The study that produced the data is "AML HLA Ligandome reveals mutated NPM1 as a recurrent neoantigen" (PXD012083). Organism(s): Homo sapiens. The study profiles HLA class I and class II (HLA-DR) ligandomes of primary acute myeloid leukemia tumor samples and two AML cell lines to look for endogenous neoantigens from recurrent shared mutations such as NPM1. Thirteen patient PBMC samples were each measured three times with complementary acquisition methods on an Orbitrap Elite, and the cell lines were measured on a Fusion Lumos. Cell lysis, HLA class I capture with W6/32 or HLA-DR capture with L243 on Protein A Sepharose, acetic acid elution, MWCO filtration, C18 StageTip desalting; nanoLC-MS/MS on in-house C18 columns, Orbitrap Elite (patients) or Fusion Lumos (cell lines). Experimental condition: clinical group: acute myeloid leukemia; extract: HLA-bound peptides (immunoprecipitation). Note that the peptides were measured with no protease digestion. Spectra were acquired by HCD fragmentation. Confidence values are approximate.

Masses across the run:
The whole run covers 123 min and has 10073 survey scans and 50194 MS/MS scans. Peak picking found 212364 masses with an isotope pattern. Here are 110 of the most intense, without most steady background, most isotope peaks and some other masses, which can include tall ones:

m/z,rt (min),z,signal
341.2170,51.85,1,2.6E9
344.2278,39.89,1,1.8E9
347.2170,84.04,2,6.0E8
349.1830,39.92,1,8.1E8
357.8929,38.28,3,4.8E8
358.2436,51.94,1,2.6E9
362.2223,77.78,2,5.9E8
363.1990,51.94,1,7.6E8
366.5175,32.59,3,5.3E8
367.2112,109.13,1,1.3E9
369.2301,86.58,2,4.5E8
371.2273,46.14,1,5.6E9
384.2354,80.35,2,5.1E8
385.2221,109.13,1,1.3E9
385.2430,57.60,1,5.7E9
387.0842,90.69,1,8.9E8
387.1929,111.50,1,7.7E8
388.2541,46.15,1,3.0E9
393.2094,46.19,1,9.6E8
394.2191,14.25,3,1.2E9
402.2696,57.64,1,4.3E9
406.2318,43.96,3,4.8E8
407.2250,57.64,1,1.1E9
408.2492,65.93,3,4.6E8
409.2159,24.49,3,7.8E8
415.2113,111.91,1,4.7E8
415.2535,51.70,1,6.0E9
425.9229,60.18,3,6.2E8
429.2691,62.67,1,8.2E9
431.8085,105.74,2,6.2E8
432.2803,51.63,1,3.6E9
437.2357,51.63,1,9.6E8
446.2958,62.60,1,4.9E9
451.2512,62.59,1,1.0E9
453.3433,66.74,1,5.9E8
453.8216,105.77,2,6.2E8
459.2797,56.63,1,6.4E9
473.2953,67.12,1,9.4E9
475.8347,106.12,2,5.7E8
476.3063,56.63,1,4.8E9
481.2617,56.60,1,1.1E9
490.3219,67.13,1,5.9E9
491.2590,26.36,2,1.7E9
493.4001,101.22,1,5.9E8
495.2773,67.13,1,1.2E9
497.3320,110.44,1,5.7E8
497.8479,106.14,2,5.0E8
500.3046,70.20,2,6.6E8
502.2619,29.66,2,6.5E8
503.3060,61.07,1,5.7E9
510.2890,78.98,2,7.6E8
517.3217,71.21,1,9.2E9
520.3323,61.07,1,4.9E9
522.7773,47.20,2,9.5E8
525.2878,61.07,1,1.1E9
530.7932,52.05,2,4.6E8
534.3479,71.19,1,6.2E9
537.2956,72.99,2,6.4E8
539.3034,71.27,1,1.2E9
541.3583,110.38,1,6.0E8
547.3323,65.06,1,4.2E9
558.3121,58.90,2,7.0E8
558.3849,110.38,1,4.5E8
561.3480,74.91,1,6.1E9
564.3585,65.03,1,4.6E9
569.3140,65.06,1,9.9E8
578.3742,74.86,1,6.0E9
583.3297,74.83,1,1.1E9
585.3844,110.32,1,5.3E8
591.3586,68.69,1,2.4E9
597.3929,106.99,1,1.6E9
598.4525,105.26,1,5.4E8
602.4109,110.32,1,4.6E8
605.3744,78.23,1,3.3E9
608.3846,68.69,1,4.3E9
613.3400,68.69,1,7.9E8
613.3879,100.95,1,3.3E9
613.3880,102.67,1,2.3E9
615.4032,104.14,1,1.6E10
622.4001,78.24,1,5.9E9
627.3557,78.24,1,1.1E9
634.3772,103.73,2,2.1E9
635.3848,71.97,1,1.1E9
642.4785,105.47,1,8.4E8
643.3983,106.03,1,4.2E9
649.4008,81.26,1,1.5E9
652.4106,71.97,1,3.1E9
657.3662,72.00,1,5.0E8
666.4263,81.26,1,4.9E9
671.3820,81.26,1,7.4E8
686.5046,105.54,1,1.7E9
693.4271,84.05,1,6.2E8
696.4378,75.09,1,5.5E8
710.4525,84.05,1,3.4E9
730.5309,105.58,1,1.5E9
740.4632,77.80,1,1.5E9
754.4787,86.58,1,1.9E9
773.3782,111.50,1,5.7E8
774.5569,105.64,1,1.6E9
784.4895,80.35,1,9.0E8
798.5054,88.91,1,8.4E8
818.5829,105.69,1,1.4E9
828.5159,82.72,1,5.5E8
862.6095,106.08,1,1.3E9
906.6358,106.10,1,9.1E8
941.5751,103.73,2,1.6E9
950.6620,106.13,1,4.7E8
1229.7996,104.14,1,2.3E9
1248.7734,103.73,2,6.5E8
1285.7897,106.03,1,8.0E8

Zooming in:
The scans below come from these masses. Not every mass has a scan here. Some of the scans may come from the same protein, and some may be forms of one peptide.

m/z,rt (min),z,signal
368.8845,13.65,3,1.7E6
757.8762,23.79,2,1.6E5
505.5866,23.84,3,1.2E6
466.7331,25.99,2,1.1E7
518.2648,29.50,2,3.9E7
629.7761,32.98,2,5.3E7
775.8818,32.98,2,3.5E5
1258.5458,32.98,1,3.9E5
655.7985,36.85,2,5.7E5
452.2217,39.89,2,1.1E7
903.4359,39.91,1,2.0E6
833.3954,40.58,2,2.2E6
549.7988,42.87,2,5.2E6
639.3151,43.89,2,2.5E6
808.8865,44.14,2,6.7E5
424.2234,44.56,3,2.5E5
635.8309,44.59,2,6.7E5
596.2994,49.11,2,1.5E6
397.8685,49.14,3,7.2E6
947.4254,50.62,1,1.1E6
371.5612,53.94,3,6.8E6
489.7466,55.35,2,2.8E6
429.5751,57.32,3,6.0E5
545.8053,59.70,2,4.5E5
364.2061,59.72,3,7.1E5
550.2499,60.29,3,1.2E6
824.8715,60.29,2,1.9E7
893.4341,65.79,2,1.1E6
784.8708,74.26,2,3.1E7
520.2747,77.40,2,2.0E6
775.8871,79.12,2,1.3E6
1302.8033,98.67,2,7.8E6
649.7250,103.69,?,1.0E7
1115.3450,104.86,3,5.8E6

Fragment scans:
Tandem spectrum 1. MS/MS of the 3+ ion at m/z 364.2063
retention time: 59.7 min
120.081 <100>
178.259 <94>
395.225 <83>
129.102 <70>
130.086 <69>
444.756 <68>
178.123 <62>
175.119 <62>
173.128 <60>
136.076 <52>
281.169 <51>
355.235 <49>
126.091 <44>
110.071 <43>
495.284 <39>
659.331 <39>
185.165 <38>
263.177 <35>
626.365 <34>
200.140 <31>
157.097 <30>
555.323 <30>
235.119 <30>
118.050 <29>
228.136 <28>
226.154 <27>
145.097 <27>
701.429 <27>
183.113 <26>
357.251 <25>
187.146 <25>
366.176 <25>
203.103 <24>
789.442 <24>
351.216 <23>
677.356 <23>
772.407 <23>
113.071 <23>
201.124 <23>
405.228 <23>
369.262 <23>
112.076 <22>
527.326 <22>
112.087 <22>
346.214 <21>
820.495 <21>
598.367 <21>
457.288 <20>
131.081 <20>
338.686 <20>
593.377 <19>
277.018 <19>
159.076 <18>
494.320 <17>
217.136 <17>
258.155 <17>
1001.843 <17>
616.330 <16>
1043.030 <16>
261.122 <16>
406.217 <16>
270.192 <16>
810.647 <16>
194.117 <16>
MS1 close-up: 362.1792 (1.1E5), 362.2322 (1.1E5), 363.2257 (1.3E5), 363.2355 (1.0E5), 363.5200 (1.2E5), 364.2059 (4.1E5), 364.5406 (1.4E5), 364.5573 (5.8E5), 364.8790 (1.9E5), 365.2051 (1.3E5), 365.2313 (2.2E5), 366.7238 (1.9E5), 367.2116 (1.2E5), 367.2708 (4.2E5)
Explained peaks:
ion	m/z
y1 +R	175.119
y4++ +VMR	281.169
y5++ +D	338.686
y6 +L	789.442
y6++	395.225
y7++ +V	444.756
y8++ +T	495.284
b2 +TT	203.103
y5-NH3	659.331
R-NH3 immonium	112.087
Candidate: TTVLDVMRR
Match probability: 99%
Protein: Tubulin gamma-1 chain (TUBG1, P23258) (or a close relative)

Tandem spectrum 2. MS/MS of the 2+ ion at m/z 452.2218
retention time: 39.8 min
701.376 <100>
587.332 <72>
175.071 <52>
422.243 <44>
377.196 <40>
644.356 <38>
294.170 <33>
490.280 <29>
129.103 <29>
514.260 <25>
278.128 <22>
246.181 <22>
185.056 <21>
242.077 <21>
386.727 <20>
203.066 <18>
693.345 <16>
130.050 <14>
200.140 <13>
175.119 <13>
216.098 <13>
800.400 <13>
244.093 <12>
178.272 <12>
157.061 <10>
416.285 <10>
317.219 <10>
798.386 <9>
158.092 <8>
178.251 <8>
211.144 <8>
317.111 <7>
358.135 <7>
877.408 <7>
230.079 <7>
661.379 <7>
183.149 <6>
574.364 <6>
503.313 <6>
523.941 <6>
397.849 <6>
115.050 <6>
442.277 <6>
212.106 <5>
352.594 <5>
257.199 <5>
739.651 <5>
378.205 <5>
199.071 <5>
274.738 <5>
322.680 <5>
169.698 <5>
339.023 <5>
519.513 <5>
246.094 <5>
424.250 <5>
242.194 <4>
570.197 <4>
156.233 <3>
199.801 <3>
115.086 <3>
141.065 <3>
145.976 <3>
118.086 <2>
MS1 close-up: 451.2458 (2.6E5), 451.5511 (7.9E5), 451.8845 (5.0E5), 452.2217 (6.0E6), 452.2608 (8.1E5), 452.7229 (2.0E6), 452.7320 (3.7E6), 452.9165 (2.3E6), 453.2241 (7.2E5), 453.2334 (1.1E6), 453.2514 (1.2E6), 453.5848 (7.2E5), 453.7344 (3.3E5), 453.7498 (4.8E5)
Explained peaks:
ion	m/z
y1 +R	175.119
y2 +C	278.128
y3 +V	377.196
y4 +L	490.280
y5 +P	587.332
y5++	294.170
y6 +G	644.356
y6++	322.680
y7 +G	701.376
b2 +DS	203.066
b4 +GG	317.111
y1-NH3	158.092
b2-H2O	185.056
b3-H2O	242.077
a2	175.071
internal GG	115.050
internal PL-CO	183.149
internal PL	211.144
Candidate: DSGGPLVCR
Match probability: 99%
Protein: Serine protease 57 (PRSS57, Q6UWY2) (or a close relative)

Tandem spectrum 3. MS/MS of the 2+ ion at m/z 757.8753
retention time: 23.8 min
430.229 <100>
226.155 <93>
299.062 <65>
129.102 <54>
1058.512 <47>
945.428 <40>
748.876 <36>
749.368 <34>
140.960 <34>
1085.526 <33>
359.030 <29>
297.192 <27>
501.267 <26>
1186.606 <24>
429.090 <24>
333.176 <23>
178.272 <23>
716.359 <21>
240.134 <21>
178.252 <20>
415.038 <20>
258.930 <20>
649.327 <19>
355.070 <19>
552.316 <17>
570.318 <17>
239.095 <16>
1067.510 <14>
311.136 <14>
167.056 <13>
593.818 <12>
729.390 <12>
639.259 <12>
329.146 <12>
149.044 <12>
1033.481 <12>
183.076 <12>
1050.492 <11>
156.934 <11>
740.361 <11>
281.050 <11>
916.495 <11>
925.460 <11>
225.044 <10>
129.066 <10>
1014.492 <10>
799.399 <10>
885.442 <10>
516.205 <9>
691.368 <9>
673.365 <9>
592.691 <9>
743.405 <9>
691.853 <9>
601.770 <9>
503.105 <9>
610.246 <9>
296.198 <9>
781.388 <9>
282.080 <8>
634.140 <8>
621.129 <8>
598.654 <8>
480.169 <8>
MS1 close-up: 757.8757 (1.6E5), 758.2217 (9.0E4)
Explained peaks:
ion	m/z
y3 +KAD	333.176
y4 +P	430.229
y5 +A	501.267
y7 +SQ	716.359
y9 +ND	945.428
y10 +L	1058.512
y11 +K	1186.606
b3 +EAQ	329.146
b5 +KL	570.318
b7 +ND	799.399
b9 +SQ	1014.492
b10 +A	1085.526
b13++ +PKA	691.368
y12-NH3++	649.327
b2-H2O	183.076
b3-H2O	311.136
b5-H2O	552.316
b7-H2O	781.388
b10-H2O	1067.510
parent-H2O++	748.876
parent-NH3++	749.368
internal PK	226.155
internal APK	297.192
Candidate: EAQKLNDSQAPKAD
Match probability: 99%
Protein: Immunoglobulin G-binding protein A (spa, P38507, Staphylococcus aureus), a common contaminant

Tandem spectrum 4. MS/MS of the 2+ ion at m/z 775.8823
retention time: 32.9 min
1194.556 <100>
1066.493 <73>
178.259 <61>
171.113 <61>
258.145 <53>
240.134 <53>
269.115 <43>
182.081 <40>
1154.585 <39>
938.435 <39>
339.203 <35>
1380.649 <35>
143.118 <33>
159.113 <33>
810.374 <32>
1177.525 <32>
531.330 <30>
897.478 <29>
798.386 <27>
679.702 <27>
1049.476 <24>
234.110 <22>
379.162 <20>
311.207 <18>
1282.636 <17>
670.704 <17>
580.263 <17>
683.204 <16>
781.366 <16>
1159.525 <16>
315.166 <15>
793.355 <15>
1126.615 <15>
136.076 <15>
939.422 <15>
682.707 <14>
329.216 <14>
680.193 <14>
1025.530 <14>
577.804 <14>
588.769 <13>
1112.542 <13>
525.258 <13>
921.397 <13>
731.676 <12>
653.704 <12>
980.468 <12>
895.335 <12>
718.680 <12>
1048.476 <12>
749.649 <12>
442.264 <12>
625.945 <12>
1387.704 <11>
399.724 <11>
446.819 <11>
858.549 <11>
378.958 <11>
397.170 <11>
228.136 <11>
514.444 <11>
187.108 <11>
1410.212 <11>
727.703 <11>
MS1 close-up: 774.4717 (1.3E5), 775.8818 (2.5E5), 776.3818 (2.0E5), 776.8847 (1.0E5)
Explained peaks:
ion	m/z
y1 +Y	182.081
y2 +S	269.115
y3 +Q	397.170
y6 +RQE	810.374
y7 +Q	938.435
y8 +Q	1066.493
y9 +Q	1194.556
y11 +SV	1380.649
b2 +VA	171.113
b3 +S	258.145
b8	897.478
b9 +Q	1025.530
b10 +E	1154.585
b10++	577.804
b11 +Q	1282.636
y3-H2O	379.162
y6-NH3	793.355
y7-NH3	921.397
y8-H2O	1048.476
y8-NH3	1049.476
y9-NH3	1177.525
y9-H2O++	588.769
b3-H2O	240.134
b4-H2O	339.203
a2	143.118
internal SV-CO	159.113
internal SV	187.108
internal VQ	228.136
internal SVQ	315.166
Y immonium	136.076
Candidate: VASVQQQRQEQSY
Match probability: 99%
Protein: Perilipin-3 (PLIN3, O60664)

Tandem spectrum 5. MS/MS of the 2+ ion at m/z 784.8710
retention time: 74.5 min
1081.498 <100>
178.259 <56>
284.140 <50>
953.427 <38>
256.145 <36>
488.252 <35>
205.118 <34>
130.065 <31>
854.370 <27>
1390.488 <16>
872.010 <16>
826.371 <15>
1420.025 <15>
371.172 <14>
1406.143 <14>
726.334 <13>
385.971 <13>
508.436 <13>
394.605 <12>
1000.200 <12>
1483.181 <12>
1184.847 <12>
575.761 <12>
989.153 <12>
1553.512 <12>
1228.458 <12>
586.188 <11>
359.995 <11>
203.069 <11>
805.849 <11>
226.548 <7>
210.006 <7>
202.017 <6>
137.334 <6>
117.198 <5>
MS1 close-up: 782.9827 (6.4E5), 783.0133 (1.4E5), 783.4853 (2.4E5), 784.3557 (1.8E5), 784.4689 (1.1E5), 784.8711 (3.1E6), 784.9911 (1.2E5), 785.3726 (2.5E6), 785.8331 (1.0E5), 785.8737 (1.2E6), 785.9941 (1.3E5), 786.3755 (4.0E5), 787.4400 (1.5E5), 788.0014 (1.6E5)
Explained peaks:
ion	m/z
y2 +SV	205.118
y4 +PW	488.252
b2 +SD	203.069
b8	854.370
b9 +V	953.427
b10 +Q	1081.498
b13++ +PWS	726.334
a8	826.371
internal PWS	371.172
Candidate: SDSGQLEHVQPWSV
Match probability: 90%
Protein: ATP-dependent 6-phosphofructokinase, platelet type (PFKP, Q01813)

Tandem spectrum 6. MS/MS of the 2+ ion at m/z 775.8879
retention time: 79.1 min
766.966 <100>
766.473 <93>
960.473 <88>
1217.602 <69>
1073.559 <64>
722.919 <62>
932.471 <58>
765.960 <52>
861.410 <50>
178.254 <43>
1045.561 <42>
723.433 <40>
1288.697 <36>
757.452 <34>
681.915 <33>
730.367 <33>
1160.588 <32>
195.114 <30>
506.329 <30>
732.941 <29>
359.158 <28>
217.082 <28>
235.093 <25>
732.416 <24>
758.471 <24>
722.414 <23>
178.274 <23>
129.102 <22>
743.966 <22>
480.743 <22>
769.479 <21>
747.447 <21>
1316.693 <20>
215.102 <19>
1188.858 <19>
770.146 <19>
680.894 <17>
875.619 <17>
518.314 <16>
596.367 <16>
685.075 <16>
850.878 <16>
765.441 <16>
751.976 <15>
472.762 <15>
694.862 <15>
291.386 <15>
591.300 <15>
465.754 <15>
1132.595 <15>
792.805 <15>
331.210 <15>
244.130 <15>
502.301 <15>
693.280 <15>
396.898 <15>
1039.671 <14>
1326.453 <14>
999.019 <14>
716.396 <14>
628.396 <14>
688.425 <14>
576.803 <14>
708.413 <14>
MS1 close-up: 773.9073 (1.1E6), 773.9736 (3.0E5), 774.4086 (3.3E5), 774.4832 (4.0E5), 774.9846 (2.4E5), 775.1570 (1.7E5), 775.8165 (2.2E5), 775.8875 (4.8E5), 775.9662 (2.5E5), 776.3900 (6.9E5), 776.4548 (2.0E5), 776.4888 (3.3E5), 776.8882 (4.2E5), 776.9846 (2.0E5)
Explained peaks:
ion	m/z
y2 +DT	235.093
y6	591.300
b7	730.367
b8 +M	861.410
b9 +V	960.473
b9++	480.743
b10 +L	1073.559
b11 +S	1160.588
b12 +G	1217.602
b13 +V	1316.693
y2-H2O	217.082
a10	1045.561
a11	1132.595
a13	1288.697
internal SGV	244.130
internal SGVD	359.158
Candidate: MGSRLGQMVLSGVDT
Match probability: 99%
Protein: Perilipin-3 (PLIN3, O60664)

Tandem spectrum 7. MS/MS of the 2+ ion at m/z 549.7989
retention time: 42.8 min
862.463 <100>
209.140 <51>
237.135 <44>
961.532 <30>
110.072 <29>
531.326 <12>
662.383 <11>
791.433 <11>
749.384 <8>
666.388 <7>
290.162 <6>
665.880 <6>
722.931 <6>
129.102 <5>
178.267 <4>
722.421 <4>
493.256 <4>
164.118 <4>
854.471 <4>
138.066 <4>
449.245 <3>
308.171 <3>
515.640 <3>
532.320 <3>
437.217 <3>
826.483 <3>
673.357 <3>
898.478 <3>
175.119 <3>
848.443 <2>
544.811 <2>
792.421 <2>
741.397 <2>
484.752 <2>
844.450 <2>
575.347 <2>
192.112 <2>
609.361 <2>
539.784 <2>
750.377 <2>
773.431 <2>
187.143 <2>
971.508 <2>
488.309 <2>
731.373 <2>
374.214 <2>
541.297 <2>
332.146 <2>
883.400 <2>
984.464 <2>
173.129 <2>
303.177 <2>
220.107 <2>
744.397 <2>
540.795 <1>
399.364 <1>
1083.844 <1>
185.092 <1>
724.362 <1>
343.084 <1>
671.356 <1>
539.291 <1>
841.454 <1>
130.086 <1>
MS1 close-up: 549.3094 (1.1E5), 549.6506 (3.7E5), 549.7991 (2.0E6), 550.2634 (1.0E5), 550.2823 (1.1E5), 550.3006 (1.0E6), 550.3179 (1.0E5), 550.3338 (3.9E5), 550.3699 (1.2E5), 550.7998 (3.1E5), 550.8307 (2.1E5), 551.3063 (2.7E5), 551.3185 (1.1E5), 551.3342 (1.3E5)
Explained peaks:
ion	m/z
y5	575.347
y6 +S	662.383
y7 +E	791.433
y8 +A	862.463
y9 +V	961.532
b2 +HV	237.135
b3 +A	308.171
b4 +E	437.217
b7 +SSL	724.362
y8-H2O	844.450
b3-H2O	290.162
a2	209.140
parent-H2O++	540.795
H immonium	110.072
parent-H2O++ iso1	541.297
Candidate: HVAESSLSRL
Match probability: 99%
Protein: F-box/LRR-repeat protein 15 (FBXL15, Q9H469)

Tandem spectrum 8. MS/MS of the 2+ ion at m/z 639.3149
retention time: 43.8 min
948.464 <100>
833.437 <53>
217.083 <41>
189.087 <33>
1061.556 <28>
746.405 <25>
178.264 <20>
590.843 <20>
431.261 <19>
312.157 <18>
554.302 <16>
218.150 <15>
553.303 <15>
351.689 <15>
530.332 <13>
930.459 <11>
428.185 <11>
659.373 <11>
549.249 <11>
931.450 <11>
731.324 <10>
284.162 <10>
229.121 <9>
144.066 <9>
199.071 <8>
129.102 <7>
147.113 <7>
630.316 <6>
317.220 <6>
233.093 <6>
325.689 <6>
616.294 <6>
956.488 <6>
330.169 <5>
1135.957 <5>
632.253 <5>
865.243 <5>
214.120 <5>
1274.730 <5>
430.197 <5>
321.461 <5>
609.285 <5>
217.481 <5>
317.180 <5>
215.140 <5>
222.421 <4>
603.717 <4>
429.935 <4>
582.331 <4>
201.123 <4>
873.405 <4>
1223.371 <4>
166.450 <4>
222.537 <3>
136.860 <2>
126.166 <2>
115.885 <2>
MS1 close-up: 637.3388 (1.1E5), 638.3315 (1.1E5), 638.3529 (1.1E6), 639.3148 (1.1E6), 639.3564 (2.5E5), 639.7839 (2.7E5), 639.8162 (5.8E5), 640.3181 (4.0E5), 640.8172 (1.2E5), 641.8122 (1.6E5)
Explained peaks:
ion	m/z
y1 +K	147.113
y2 +A	218.150
y3 +V	317.220
y4 +N	431.261
y5 +V	530.332
y6 +E	659.373
y7 +S	746.405
y8 +S	833.437
y9 +D	948.464
y10 +I	1061.556
b2 +DT	217.083
b3 +I	330.169
y1-H2O	129.102
y2-NH3	201.123
y9-H2O	930.459
b2-H2O	199.071
b3-H2O	312.157
a2	189.087
parent-H2O++	630.316
internal VN	214.120
internal TI	215.140
internal ID	229.121
internal SEVN	430.197
Candidate: DTIDSSEVNVAK
Match probability: 99%
Protein: FAST kinase domain-containing protein 1, mitochondrial (FASTKD1, Q53R41)

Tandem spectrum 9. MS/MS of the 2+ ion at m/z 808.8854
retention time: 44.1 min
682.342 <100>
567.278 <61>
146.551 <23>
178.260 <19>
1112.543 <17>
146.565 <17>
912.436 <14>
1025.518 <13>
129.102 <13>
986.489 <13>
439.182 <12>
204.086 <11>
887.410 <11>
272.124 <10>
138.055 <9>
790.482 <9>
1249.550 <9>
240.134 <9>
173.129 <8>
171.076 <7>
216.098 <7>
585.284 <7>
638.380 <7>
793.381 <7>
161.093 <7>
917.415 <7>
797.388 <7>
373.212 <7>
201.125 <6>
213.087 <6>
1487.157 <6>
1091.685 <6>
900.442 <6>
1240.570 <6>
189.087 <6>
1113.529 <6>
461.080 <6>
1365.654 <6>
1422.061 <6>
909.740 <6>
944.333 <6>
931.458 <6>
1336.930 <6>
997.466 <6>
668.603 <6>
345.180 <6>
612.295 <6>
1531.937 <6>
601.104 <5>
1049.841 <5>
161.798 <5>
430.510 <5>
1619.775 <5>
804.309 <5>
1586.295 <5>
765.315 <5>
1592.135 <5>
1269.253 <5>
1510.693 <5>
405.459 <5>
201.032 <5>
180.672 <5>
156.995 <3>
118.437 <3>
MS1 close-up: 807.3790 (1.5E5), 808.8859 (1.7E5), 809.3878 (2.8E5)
Explained peaks:
ion	m/z
y3 +EKP	373.212
y5 +PD	585.284
y6 +P	682.342
y8 +TE	912.436
y9 +L	1025.518
y10 +S	1112.543
b2 +TS	189.087
y5-H2O	567.278
y7-H2O	793.381
y11-NH3++	612.295
b2-H2O	171.076
b3-H2O	272.124
b9-H2O	917.415
a2	161.093
internal SL-CO	173.129
internal SL	201.125
internal PD	213.087
internal SQ	216.098
internal EPPD	439.182
Candidate: TSTSQSLTEPPDEKP
Match probability: 99%
Protein: Late secretory pathway protein AVL9 homolog (AVL9, Q8NBF6)

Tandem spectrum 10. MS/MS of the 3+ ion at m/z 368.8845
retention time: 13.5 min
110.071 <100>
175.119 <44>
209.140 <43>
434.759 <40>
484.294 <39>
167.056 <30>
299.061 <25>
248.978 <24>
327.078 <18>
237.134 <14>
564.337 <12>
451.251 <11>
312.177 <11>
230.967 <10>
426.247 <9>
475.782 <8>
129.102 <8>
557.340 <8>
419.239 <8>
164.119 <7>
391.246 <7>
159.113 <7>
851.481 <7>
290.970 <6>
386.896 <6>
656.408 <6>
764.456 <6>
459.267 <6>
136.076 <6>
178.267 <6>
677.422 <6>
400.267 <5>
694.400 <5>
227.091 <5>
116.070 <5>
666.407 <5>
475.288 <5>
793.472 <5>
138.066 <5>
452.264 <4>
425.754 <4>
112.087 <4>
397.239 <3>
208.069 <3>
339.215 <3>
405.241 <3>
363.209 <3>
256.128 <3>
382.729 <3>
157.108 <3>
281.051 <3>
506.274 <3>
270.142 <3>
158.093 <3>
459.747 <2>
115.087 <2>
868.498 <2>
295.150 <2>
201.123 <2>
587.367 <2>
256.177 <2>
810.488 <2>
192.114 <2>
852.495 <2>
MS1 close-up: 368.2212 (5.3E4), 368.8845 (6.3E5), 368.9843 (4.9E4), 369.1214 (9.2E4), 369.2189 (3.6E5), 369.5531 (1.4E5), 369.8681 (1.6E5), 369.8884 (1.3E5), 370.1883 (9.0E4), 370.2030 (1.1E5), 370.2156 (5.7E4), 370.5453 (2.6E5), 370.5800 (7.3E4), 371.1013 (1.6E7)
Explained peaks:
ion	m/z
y1 +R	175.119
y2 +H	312.177
y6++	391.246
y7++ +S	434.759
y8++ +V	484.294
b2 +HV	237.134
b7	793.472
b7++	397.239
y1-H2O	157.108
y1-NH3	158.093
y2-NH3	295.150
y3-NH3	451.251
y4-NH3	564.337
y5-NH3	677.422
y5-NH3++	339.215
y6-NH3	764.456
y6-NH3++	382.729
y7-NH3	851.481
y7-H2O++	425.754
y7-NH3++	426.247
y8-H2O++	475.288
y8-NH3++	475.782
b5-H2O	506.274
a2	209.140
parent-NH3+++	363.209
internal SL	201.123
H immonium	110.071
R-NH3 immonium	112.087
Candidate: HVSSLIRHR
Match probability: 99%
Protein: Zinc finger protein 865 (ZNF865, P0CJ78)

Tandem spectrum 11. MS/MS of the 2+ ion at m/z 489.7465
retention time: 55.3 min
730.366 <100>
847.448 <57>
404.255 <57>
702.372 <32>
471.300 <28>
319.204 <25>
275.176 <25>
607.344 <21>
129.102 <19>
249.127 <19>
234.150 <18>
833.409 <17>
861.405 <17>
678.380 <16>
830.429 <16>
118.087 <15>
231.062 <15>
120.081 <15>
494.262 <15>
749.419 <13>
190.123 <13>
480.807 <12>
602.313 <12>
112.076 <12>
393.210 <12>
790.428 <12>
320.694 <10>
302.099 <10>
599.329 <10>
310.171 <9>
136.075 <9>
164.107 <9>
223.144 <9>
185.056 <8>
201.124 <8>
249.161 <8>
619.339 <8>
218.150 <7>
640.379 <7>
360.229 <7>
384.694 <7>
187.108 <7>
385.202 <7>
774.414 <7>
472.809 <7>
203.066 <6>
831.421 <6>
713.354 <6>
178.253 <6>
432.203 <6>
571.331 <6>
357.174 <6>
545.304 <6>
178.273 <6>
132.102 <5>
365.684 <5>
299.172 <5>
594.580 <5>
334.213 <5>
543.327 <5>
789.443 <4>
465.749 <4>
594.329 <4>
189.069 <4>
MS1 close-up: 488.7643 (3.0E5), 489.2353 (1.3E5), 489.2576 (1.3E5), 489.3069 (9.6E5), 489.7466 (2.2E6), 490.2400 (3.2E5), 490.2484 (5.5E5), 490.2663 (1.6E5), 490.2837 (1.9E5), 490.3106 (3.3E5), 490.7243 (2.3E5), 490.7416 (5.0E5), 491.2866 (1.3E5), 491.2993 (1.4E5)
Explained peaks:
ion	m/z
y1 +V	118.087
y2 +M	249.127
y7	790.428
y8 +G	847.448
b2 +MG	189.069
b4 +SR	432.203
b6 +LG	602.313
b7 +Q	730.366
b7++	365.684
b8 +M	861.405
y8-NH3	830.429
b7-NH3	713.354
b7-NH3++	357.174
a7	702.372
a8	833.409
internal LGQ	299.172
Candidate: MGSRLGQMV
Match probability: 99%
Protein: Perilipin-3 (PLIN3, O60664)

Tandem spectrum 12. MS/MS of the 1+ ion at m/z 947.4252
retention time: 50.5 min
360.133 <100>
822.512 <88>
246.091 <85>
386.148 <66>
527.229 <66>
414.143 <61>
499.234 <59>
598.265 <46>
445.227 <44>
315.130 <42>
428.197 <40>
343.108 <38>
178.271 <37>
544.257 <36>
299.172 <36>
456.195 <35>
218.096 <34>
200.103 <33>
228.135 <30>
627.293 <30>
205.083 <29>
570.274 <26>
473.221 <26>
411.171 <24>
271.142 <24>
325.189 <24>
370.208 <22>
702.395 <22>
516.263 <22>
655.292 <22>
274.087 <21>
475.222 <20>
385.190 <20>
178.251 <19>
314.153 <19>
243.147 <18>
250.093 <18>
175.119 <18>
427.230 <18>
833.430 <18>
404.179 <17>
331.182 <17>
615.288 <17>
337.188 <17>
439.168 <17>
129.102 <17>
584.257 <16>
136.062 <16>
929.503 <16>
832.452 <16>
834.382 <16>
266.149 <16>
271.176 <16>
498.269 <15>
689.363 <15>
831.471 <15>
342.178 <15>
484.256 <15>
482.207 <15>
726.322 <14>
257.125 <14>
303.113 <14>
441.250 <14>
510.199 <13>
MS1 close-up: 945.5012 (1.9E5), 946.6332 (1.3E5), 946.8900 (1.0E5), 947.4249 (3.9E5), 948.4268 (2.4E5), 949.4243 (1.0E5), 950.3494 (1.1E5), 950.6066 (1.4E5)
Explained peaks:
ion	m/z
y2 +DA	205.083
y5 +AGA	404.179
y6 +A	475.222
b2 +NM	246.091
b3 +G	303.113
b4 +G	360.133
b5 +L	473.221
b6 +A	544.257
b7 +A	615.288
y4-H2O	315.130
b5-NH3	456.195
b6-NH3	527.229
b7-NH3	598.265
b8-NH3	655.292
b9-NH3	726.322
a2	218.096
a5	445.227
a6	516.263
internal AAG	200.103
internal GGL	228.135
internal AAGA	271.142
internal GGLA	299.172
Candidate: NMGGLAAGADA
Match probability: 99%
Protein: ATP-dependent 6-phosphofructokinase, platelet type (PFKP, Q01813)

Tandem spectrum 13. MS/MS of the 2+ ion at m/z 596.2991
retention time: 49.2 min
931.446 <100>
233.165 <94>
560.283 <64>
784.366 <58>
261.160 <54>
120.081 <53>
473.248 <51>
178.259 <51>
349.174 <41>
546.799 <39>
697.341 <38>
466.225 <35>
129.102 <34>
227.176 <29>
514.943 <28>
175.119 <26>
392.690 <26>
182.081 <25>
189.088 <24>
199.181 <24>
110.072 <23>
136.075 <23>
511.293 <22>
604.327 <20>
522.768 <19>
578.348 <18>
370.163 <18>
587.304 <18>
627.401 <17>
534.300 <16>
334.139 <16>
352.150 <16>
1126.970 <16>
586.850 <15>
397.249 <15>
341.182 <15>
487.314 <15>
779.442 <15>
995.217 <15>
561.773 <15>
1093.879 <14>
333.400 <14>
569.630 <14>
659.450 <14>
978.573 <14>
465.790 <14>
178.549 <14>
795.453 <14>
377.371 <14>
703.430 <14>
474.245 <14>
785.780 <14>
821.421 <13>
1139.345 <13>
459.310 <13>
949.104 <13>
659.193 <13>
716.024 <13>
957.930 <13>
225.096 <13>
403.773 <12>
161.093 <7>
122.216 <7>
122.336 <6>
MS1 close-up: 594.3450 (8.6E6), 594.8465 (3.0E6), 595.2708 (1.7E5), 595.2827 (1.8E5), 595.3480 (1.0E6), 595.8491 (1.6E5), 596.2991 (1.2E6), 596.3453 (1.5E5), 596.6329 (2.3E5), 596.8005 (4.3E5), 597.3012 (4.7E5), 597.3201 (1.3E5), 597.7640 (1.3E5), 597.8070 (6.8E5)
Explained peaks:
ion	m/z
y1 +R	175.119
y4 +PSN	473.248
y5 +S	560.283
y6 +H	697.341
y6++	349.174
y7 +S	784.366
y7++	392.690
y8 +F	931.446
y8++	466.225
y9++ +L	522.768
b2 +FL	261.160
a2	233.165
parent-H2O++	587.304
H immonium	110.072
F immonium	120.081
Candidate: FLFSHSPSNR
Match probability: 99%
Protein: V-type proton ATPase 116 kDa subunit a 3 (TCIRG1, Q13488)

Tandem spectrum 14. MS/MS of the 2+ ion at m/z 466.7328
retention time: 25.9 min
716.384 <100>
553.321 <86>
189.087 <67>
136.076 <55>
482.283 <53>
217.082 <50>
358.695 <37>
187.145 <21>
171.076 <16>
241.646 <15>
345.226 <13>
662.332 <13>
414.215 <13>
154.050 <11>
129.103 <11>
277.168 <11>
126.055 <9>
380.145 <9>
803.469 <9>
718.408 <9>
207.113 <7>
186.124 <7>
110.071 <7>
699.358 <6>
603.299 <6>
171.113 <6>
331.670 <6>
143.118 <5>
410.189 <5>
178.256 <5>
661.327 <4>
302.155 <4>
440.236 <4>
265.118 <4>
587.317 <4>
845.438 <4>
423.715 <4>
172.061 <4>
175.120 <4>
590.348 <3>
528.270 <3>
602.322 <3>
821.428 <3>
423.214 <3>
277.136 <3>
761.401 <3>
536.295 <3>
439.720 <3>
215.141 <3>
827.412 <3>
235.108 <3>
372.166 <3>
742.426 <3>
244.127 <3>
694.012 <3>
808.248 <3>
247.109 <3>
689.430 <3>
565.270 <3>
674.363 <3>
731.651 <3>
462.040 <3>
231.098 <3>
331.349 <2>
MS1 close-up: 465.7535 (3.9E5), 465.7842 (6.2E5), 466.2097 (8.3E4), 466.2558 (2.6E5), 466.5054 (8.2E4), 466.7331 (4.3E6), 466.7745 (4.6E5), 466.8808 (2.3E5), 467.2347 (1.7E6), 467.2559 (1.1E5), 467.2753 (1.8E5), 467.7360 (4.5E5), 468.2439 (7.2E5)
Explained peaks:
ion	m/z
y3 +RGL	345.226
y4 +H	482.283
y4++	241.646
y5 +A	553.321
y5++	277.168
y6 +Y	716.384
y6++	358.695
y7++ +E	423.214
b2 +SE	217.082
b3 +Y	380.145
y2-H2O	171.113
y5-NH3	536.295
y6-NH3	699.358
y7-H2O	827.412
y7-H2O++	414.215
a2	189.087
internal YA-CO	207.113
internal YA	235.108
internal YAH	372.166
internal YAHR	528.270
H immonium	110.071
Y immonium	136.076
Candidate: SEYAHRGL
Match probability: 99%
Protein: Perilipin-3 (PLIN3, O60664)

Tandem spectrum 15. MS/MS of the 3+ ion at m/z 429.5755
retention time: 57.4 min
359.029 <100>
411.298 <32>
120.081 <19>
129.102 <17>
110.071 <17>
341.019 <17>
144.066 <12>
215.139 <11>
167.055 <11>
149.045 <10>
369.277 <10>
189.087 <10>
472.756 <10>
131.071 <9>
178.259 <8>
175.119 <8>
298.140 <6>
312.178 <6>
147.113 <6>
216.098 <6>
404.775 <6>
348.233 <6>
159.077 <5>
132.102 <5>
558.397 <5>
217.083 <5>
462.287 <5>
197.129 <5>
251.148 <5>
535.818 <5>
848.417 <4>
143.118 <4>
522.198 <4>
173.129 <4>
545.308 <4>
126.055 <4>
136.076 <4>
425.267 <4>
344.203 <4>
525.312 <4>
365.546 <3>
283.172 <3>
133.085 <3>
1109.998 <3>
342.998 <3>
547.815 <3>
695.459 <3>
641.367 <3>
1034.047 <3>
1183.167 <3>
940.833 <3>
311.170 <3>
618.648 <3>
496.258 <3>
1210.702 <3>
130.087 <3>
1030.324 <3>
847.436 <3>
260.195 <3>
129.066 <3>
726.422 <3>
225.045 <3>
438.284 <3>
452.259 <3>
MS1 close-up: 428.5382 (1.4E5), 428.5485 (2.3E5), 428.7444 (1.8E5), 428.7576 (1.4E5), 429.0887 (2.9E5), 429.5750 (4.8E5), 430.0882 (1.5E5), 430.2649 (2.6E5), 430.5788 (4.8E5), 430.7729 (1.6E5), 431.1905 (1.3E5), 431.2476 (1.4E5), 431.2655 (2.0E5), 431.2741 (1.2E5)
Explained peaks:
ion	m/z
y1 +K	147.113
y2 +L	260.195
y5 +GKI	558.397
y6 +H	695.459
y6++	348.233
y7++ +L	404.775
y8++ +D	462.287
y9++ +F	535.818
b2 +DT	217.083
y1-H2O	129.102
y1-NH3	130.087
a2	189.087
H immonium	110.071
F immonium	120.081
Candidate: DTFDLHGKILK
Match probability: 99%
Protein: Zinc finger protein 613 (ZNF613, Q6PF04)

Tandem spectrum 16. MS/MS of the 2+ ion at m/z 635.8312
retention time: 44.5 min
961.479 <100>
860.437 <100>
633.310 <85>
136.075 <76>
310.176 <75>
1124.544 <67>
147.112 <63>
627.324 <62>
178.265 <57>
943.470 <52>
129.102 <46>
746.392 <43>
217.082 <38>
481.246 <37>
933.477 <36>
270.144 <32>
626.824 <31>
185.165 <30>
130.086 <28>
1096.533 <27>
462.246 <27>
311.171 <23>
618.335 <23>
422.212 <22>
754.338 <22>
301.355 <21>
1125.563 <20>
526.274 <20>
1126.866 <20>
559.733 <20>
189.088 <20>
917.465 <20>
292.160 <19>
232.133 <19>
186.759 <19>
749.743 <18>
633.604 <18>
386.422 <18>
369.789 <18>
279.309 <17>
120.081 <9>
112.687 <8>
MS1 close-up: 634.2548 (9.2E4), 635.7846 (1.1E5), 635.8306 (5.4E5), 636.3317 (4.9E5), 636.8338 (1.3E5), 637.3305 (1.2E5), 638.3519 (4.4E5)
Explained peaks:
ion	m/z
y1 +K	147.112
y2 +Y	310.176
b4	462.246
b6 +GN	633.310
b7 +L	746.392
b8 +N	860.437
b9 +T	961.479
b9++	481.246
b10 +Y	1124.544
y1-H2O	129.102
y1-NH3	130.086
y10-H2O	1096.533
b8-NH3++	422.212
b9-H2O	943.470
parent-H2O++	626.824
F immonium	120.081
Y immonium	136.075
Candidate: RSFAGNLNTYK
Match probability: 99%
Protein: ATP-dependent 6-phosphofructokinase, platelet type (PFKP, Q01813)

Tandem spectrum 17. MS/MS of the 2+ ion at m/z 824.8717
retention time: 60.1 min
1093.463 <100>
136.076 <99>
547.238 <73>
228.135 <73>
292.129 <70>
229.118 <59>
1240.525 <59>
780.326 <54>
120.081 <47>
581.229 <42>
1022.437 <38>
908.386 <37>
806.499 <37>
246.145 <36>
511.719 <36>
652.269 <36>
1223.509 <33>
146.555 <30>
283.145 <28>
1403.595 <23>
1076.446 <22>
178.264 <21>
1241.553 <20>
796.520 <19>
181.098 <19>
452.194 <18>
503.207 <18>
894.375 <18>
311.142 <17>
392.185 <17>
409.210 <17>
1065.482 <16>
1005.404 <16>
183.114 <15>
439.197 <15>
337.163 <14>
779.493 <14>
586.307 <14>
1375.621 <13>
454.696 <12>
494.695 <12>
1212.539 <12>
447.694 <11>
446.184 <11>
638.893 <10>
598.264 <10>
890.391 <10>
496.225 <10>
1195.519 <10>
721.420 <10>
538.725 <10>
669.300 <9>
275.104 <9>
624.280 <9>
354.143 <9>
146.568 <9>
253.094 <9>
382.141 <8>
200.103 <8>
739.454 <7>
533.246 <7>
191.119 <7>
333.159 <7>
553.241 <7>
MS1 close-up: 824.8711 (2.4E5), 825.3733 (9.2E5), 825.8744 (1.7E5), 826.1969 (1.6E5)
Explained peaks:
ion	m/z
y2 +QV	246.145
y3 +Y	409.210
b2 +AQ	200.103
b3 +H	337.163
b4 +D	452.194
b5 +E	581.229
b6 +A	652.269
b7 +Q	780.326
b8 +Q	908.386
b8++	454.696
b9 +N	1022.437
b9++	511.719
b10 +A	1093.463
b10++	547.238
b11 +F	1240.525
b12 +Y	1403.595
y2-H2O	228.135
y2-NH3	229.118
y3-NH3	392.185
b8-NH3++	446.184
b9-NH3	1005.404
b9-NH3++	503.207
b10-NH3	1076.446
b10-NH3++	538.725
b11-NH3	1223.509
a11	1212.539
internal HD	253.094
internal YQ	292.129
internal FYQ	439.197
F immonium	120.081
Y immonium	136.076
Candidate: AQHDEAQQNAFYQV
Match probability: 99%
Protein: Immunoglobulin G-binding protein A (spa, P38507, Staphylococcus aureus), a common contaminant

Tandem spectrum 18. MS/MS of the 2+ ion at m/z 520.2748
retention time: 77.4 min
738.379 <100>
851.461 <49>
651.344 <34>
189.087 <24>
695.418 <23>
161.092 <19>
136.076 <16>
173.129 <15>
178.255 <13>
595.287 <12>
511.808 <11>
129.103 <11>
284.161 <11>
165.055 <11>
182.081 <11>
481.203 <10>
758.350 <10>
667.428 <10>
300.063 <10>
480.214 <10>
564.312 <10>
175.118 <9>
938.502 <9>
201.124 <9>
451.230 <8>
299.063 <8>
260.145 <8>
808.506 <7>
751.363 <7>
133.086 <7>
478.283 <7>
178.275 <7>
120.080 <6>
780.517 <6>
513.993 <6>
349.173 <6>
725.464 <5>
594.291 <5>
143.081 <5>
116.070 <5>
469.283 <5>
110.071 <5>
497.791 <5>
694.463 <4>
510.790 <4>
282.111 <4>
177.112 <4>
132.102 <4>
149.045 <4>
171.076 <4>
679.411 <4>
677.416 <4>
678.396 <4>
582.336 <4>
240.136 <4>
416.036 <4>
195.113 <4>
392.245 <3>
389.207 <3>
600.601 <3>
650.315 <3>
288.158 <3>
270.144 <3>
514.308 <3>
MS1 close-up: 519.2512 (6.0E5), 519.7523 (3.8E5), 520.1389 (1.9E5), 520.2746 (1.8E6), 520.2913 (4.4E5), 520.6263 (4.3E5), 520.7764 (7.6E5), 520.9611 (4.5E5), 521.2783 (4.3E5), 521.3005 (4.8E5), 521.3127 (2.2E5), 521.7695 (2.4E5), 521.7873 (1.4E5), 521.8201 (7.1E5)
Explained peaks:
ion	m/z
y1 +R	175.118
y3 +FE	451.230
y4 +L	564.312
y5 +S	651.344
y6 +S	738.379
y7 +I	851.461
y8 +S	938.502
b2 +TS	189.087
b4 +IS	389.207
b2-H2O	171.076
b3-H2O	284.161
a2	161.092
internal SI-CO	173.129
internal SI	201.124
F immonium	120.080
Candidate: TSISSLFER
Match probability: 99%
Protein: Tubulin gamma-1 chain (TUBG1, P23258)

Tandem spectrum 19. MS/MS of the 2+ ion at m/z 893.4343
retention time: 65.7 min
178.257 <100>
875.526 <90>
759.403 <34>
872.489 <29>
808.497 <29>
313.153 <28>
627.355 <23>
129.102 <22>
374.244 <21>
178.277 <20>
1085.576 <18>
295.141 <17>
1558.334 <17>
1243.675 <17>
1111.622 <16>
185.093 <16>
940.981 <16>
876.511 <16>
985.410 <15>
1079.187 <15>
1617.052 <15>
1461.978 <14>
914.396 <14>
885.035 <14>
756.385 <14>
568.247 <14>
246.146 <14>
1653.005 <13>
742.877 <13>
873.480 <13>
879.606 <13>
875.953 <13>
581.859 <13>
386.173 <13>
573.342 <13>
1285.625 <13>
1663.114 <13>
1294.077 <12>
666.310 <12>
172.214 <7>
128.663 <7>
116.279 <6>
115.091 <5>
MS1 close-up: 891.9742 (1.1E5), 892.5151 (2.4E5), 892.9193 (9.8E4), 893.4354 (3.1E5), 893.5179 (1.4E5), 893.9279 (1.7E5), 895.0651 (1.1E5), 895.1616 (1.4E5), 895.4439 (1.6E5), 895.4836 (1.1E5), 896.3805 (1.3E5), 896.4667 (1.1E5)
Explained peaks:
ion	m/z
y2 +LN	246.146
y3 +K	374.244
y5 +AQ	573.342
y7 +GE	759.403
y8 +L	872.489
y12	1243.675
b9	914.396
Candidate: DDPSQSANVLGEAQKLN
Match probability: 90%
Protein: Immunoglobulin G-binding protein A (spa, P38507, Staphylococcus aureus), a common contaminant

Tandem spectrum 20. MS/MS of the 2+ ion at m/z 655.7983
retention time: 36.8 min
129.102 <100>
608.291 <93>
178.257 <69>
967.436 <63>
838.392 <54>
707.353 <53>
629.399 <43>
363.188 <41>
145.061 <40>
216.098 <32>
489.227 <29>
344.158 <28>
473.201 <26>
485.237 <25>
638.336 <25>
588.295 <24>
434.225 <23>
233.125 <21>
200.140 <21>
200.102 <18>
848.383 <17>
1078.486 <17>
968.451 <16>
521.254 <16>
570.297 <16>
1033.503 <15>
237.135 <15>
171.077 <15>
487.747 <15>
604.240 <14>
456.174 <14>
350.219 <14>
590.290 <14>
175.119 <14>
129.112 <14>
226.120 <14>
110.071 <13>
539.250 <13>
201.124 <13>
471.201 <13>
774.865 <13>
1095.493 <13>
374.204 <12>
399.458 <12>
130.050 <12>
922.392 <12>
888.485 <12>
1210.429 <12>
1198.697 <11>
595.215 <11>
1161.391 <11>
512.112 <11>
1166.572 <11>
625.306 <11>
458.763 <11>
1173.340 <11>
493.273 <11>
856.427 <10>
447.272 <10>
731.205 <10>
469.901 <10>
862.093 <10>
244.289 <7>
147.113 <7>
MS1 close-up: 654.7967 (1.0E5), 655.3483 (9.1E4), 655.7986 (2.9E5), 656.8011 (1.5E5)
Explained peaks:
ion	m/z
y3 +KDT	363.188
y4 +A	434.225
y5 +S	521.254
y6 +S	608.291
y7 +V	707.353
y8 +M	838.392
y9 +E	967.436
y10 +Q	1095.493
b2 +SG	145.061
b3 +A	216.098
b4 +Q	344.158
b5 +E	473.201
b6 +M	604.240
y10-NH3	1078.486
y10-H2O++	539.250
b5-NH3	456.174
internal SSAK	374.204
Candidate: SGAQEMVSSAKDT
Match probability: 99%
Protein: Perilipin-3 (PLIN3, O60664)

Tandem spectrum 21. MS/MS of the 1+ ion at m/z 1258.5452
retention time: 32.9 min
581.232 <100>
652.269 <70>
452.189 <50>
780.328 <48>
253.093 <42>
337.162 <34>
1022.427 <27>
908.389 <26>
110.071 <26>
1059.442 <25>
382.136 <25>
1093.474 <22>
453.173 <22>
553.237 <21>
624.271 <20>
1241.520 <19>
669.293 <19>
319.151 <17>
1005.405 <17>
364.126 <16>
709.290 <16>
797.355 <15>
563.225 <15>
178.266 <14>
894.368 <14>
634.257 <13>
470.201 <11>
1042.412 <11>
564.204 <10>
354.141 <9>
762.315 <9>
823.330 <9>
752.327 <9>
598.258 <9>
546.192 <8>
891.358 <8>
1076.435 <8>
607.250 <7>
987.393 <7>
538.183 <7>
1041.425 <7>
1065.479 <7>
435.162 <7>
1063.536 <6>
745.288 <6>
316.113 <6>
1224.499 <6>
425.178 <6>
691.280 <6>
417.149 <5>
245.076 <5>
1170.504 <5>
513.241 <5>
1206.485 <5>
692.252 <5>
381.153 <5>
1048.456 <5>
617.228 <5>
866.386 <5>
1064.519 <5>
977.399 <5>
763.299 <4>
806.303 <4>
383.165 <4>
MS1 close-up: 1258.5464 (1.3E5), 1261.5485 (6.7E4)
Relative to scan 17, this peptide measures about 390.19 Da lighter. Recurring here: that scan's b3, b4, b5, b6, b7, b8, b9 and b10.
Explained peaks:
ion	m/z
y9	1059.442
b3 +AQH	337.162
b4 +D	452.189
b5 +E	581.232
b6 +A	652.269
b7 +Q	780.328
b8 +Q	908.389
b9 +N	1022.427
b10 +A	1093.474
b5-H2O	563.225
b5-NH3	564.204
b6-H2O	634.257
b7-H2O	762.315
b7-NH3	763.299
b8-NH3	891.358
b9-NH3	1005.405
b10-NH3	1076.435
a5	553.237
a6	624.271
parent-NH3	1241.520
internal DE	245.076
internal HD	253.093
internal DEA	316.113
internal HDE-H2O	364.126
internal QHD	381.153
internal HDE	382.136
internal HDEA	453.173
H immonium	110.071
Candidate: AQHDEAQQNAF
Match probability: 99%
Protein: Immunoglobulin G-binding protein A (spa, P38507, Staphylococcus aureus), a common contaminant

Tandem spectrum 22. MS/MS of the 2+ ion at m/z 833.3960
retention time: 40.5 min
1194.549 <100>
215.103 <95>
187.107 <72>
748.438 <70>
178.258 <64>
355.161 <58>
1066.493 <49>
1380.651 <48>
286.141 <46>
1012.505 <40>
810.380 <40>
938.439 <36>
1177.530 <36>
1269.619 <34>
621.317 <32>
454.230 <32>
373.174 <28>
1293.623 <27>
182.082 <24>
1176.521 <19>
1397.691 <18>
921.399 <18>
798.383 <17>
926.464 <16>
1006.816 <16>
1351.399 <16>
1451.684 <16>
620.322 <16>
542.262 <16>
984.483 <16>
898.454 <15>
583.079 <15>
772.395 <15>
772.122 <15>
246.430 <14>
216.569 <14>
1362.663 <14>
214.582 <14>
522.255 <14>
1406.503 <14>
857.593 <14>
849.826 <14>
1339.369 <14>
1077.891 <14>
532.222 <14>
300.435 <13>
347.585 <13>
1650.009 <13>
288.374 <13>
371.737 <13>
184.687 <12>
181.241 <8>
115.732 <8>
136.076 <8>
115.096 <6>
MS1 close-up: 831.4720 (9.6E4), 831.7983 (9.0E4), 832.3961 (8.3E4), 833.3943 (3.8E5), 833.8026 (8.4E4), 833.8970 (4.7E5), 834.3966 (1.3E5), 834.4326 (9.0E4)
Compared with scan 4, the neutral mass is about 115.03 Da heavier. The peaks in common include scan 4's y1, y6, y7, y8, y9 and y11. Moved by the same mass: that scan's b2 to 286.141 (b3 here), b3 to 373.174 (b4 here), b8 to 1012.505 (b9 here), b10 to 1269.619 (b11 here), b11 to 1397.691 (b12 here).
Explained peaks:
ion	m/z
y1 +Y	182.082
y6	810.380
y7 +Q	938.439
y8 +Q	1066.493
y9 +Q	1194.549
y10 +V	1293.623
y11 +S	1380.651
y12 +A	1451.684
b2 +DV	215.103
b3 +A	286.141
b4 +S	373.174
b9	1012.505
b11 +QE	1269.619
b12 +Q	1397.691
y7-NH3	921.399
y9-NH3	1177.530
y11-H2O	1362.663
b4-H2O	355.161
b5-H2O	454.230
a2	187.107
Y immonium	136.076
Candidate: DVASVQQQRQEQSY
Match probability: 99%
Protein: Perilipin-3 (PLIN3, O60664)

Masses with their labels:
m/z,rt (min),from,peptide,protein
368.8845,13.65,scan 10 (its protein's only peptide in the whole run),HVSSLIRHR,ZNF865 (rests on one peptide)
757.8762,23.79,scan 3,EAQKLNDSQAPKAD,"spa of Staphylococcus aureus, a contaminant"
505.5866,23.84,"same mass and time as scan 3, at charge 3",EAQKLNDSQAPKAD,"spa of Staphylococcus aureus, a contaminant"
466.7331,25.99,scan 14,SEYAHRGL,PLIN3
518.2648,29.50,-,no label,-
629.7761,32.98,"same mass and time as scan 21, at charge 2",AQHDEAQQNAF,"spa of Staphylococcus aureus, a contaminant"
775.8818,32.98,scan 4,VASVQQQRQEQSY,PLIN3
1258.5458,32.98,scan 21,AQHDEAQQNAF,"spa of Staphylococcus aureus, a contaminant"
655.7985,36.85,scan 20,SGAQEMVSSAKDT,PLIN3
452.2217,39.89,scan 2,DSGGPLVCR,PRSS57 (or a close relative)
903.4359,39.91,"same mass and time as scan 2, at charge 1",DSGGPLVCR,PRSS57 (or a close relative)
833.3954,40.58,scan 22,DVASVQQQRQEQSY,PLIN3
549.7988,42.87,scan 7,HVAESSLSRL,FBXL15
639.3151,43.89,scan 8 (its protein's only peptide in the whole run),DTIDSSEVNVAK,FASTKD1 (rests on one peptide)
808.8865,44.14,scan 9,TSTSQSLTEPPDEKP,AVL9
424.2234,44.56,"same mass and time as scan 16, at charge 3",RSFAGNLNTYK,PFKP
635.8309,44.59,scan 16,RSFAGNLNTYK,PFKP
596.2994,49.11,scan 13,FLFSHSPSNR,TCIRG1
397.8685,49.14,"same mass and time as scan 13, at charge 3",FLFSHSPSNR,TCIRG1
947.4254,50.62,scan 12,NMGGLAAGADA,PFKP
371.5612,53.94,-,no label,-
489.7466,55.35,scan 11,MGSRLGQMV,PLIN3
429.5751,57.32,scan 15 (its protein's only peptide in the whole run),DTFDLHGKILK,ZNF613 (rests on one peptide)
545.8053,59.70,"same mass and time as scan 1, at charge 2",TTVLDVMRR,TUBG1 (or a close relative)
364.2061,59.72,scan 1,TTVLDVMRR,TUBG1 (or a close relative)
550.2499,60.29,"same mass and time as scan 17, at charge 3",AQHDEAQQNAFYQV,"spa of Staphylococcus aureus, a contaminant"
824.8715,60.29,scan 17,AQHDEAQQNAFYQV,"spa of Staphylococcus aureus, a contaminant"
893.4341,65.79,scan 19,DDPSQSANVLGEAQKLN,"spa of Staphylococcus aureus, a contaminant"
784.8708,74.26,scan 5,SDSGQLEHVQPWSV,PFKP
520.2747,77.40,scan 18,TSISSLFER,TUBG1
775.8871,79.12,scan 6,MGSRLGQMVLSGVDT,PLIN3
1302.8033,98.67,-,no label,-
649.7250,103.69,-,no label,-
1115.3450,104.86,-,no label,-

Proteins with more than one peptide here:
- Scans 1 and 18: 2 peptides of Tubulin gamma-1 chain (TUBG1, P23258). These scans cover residues 288-296 and 382-390 of its 451 residues. 1 of the peptides could also come from a close relative.
- Scans 3, 17, 19 and 21: 4 peptides of Immunoglobulin G-binding protein A (spa, P38507, Staphylococcus aureus), a common contaminant. These scans cover residues 37-50 and 70-94 of its 508 residues.
- Scans 4, 6, 11, 14, 20 and 22: 6 peptides of Perilipin-3 (PLIN3, O60664). These scans cover residues 93-100, 130-142, 177-191 and 222-235 of its 434 residues.
- Scans 5, 12 and 16: 3 peptides of ATP-dependent 6-phosphofructokinase, platelet type (PFKP, Q01813). These scans cover residues 385-395, 592-602 and 771-784 of its 784 residues.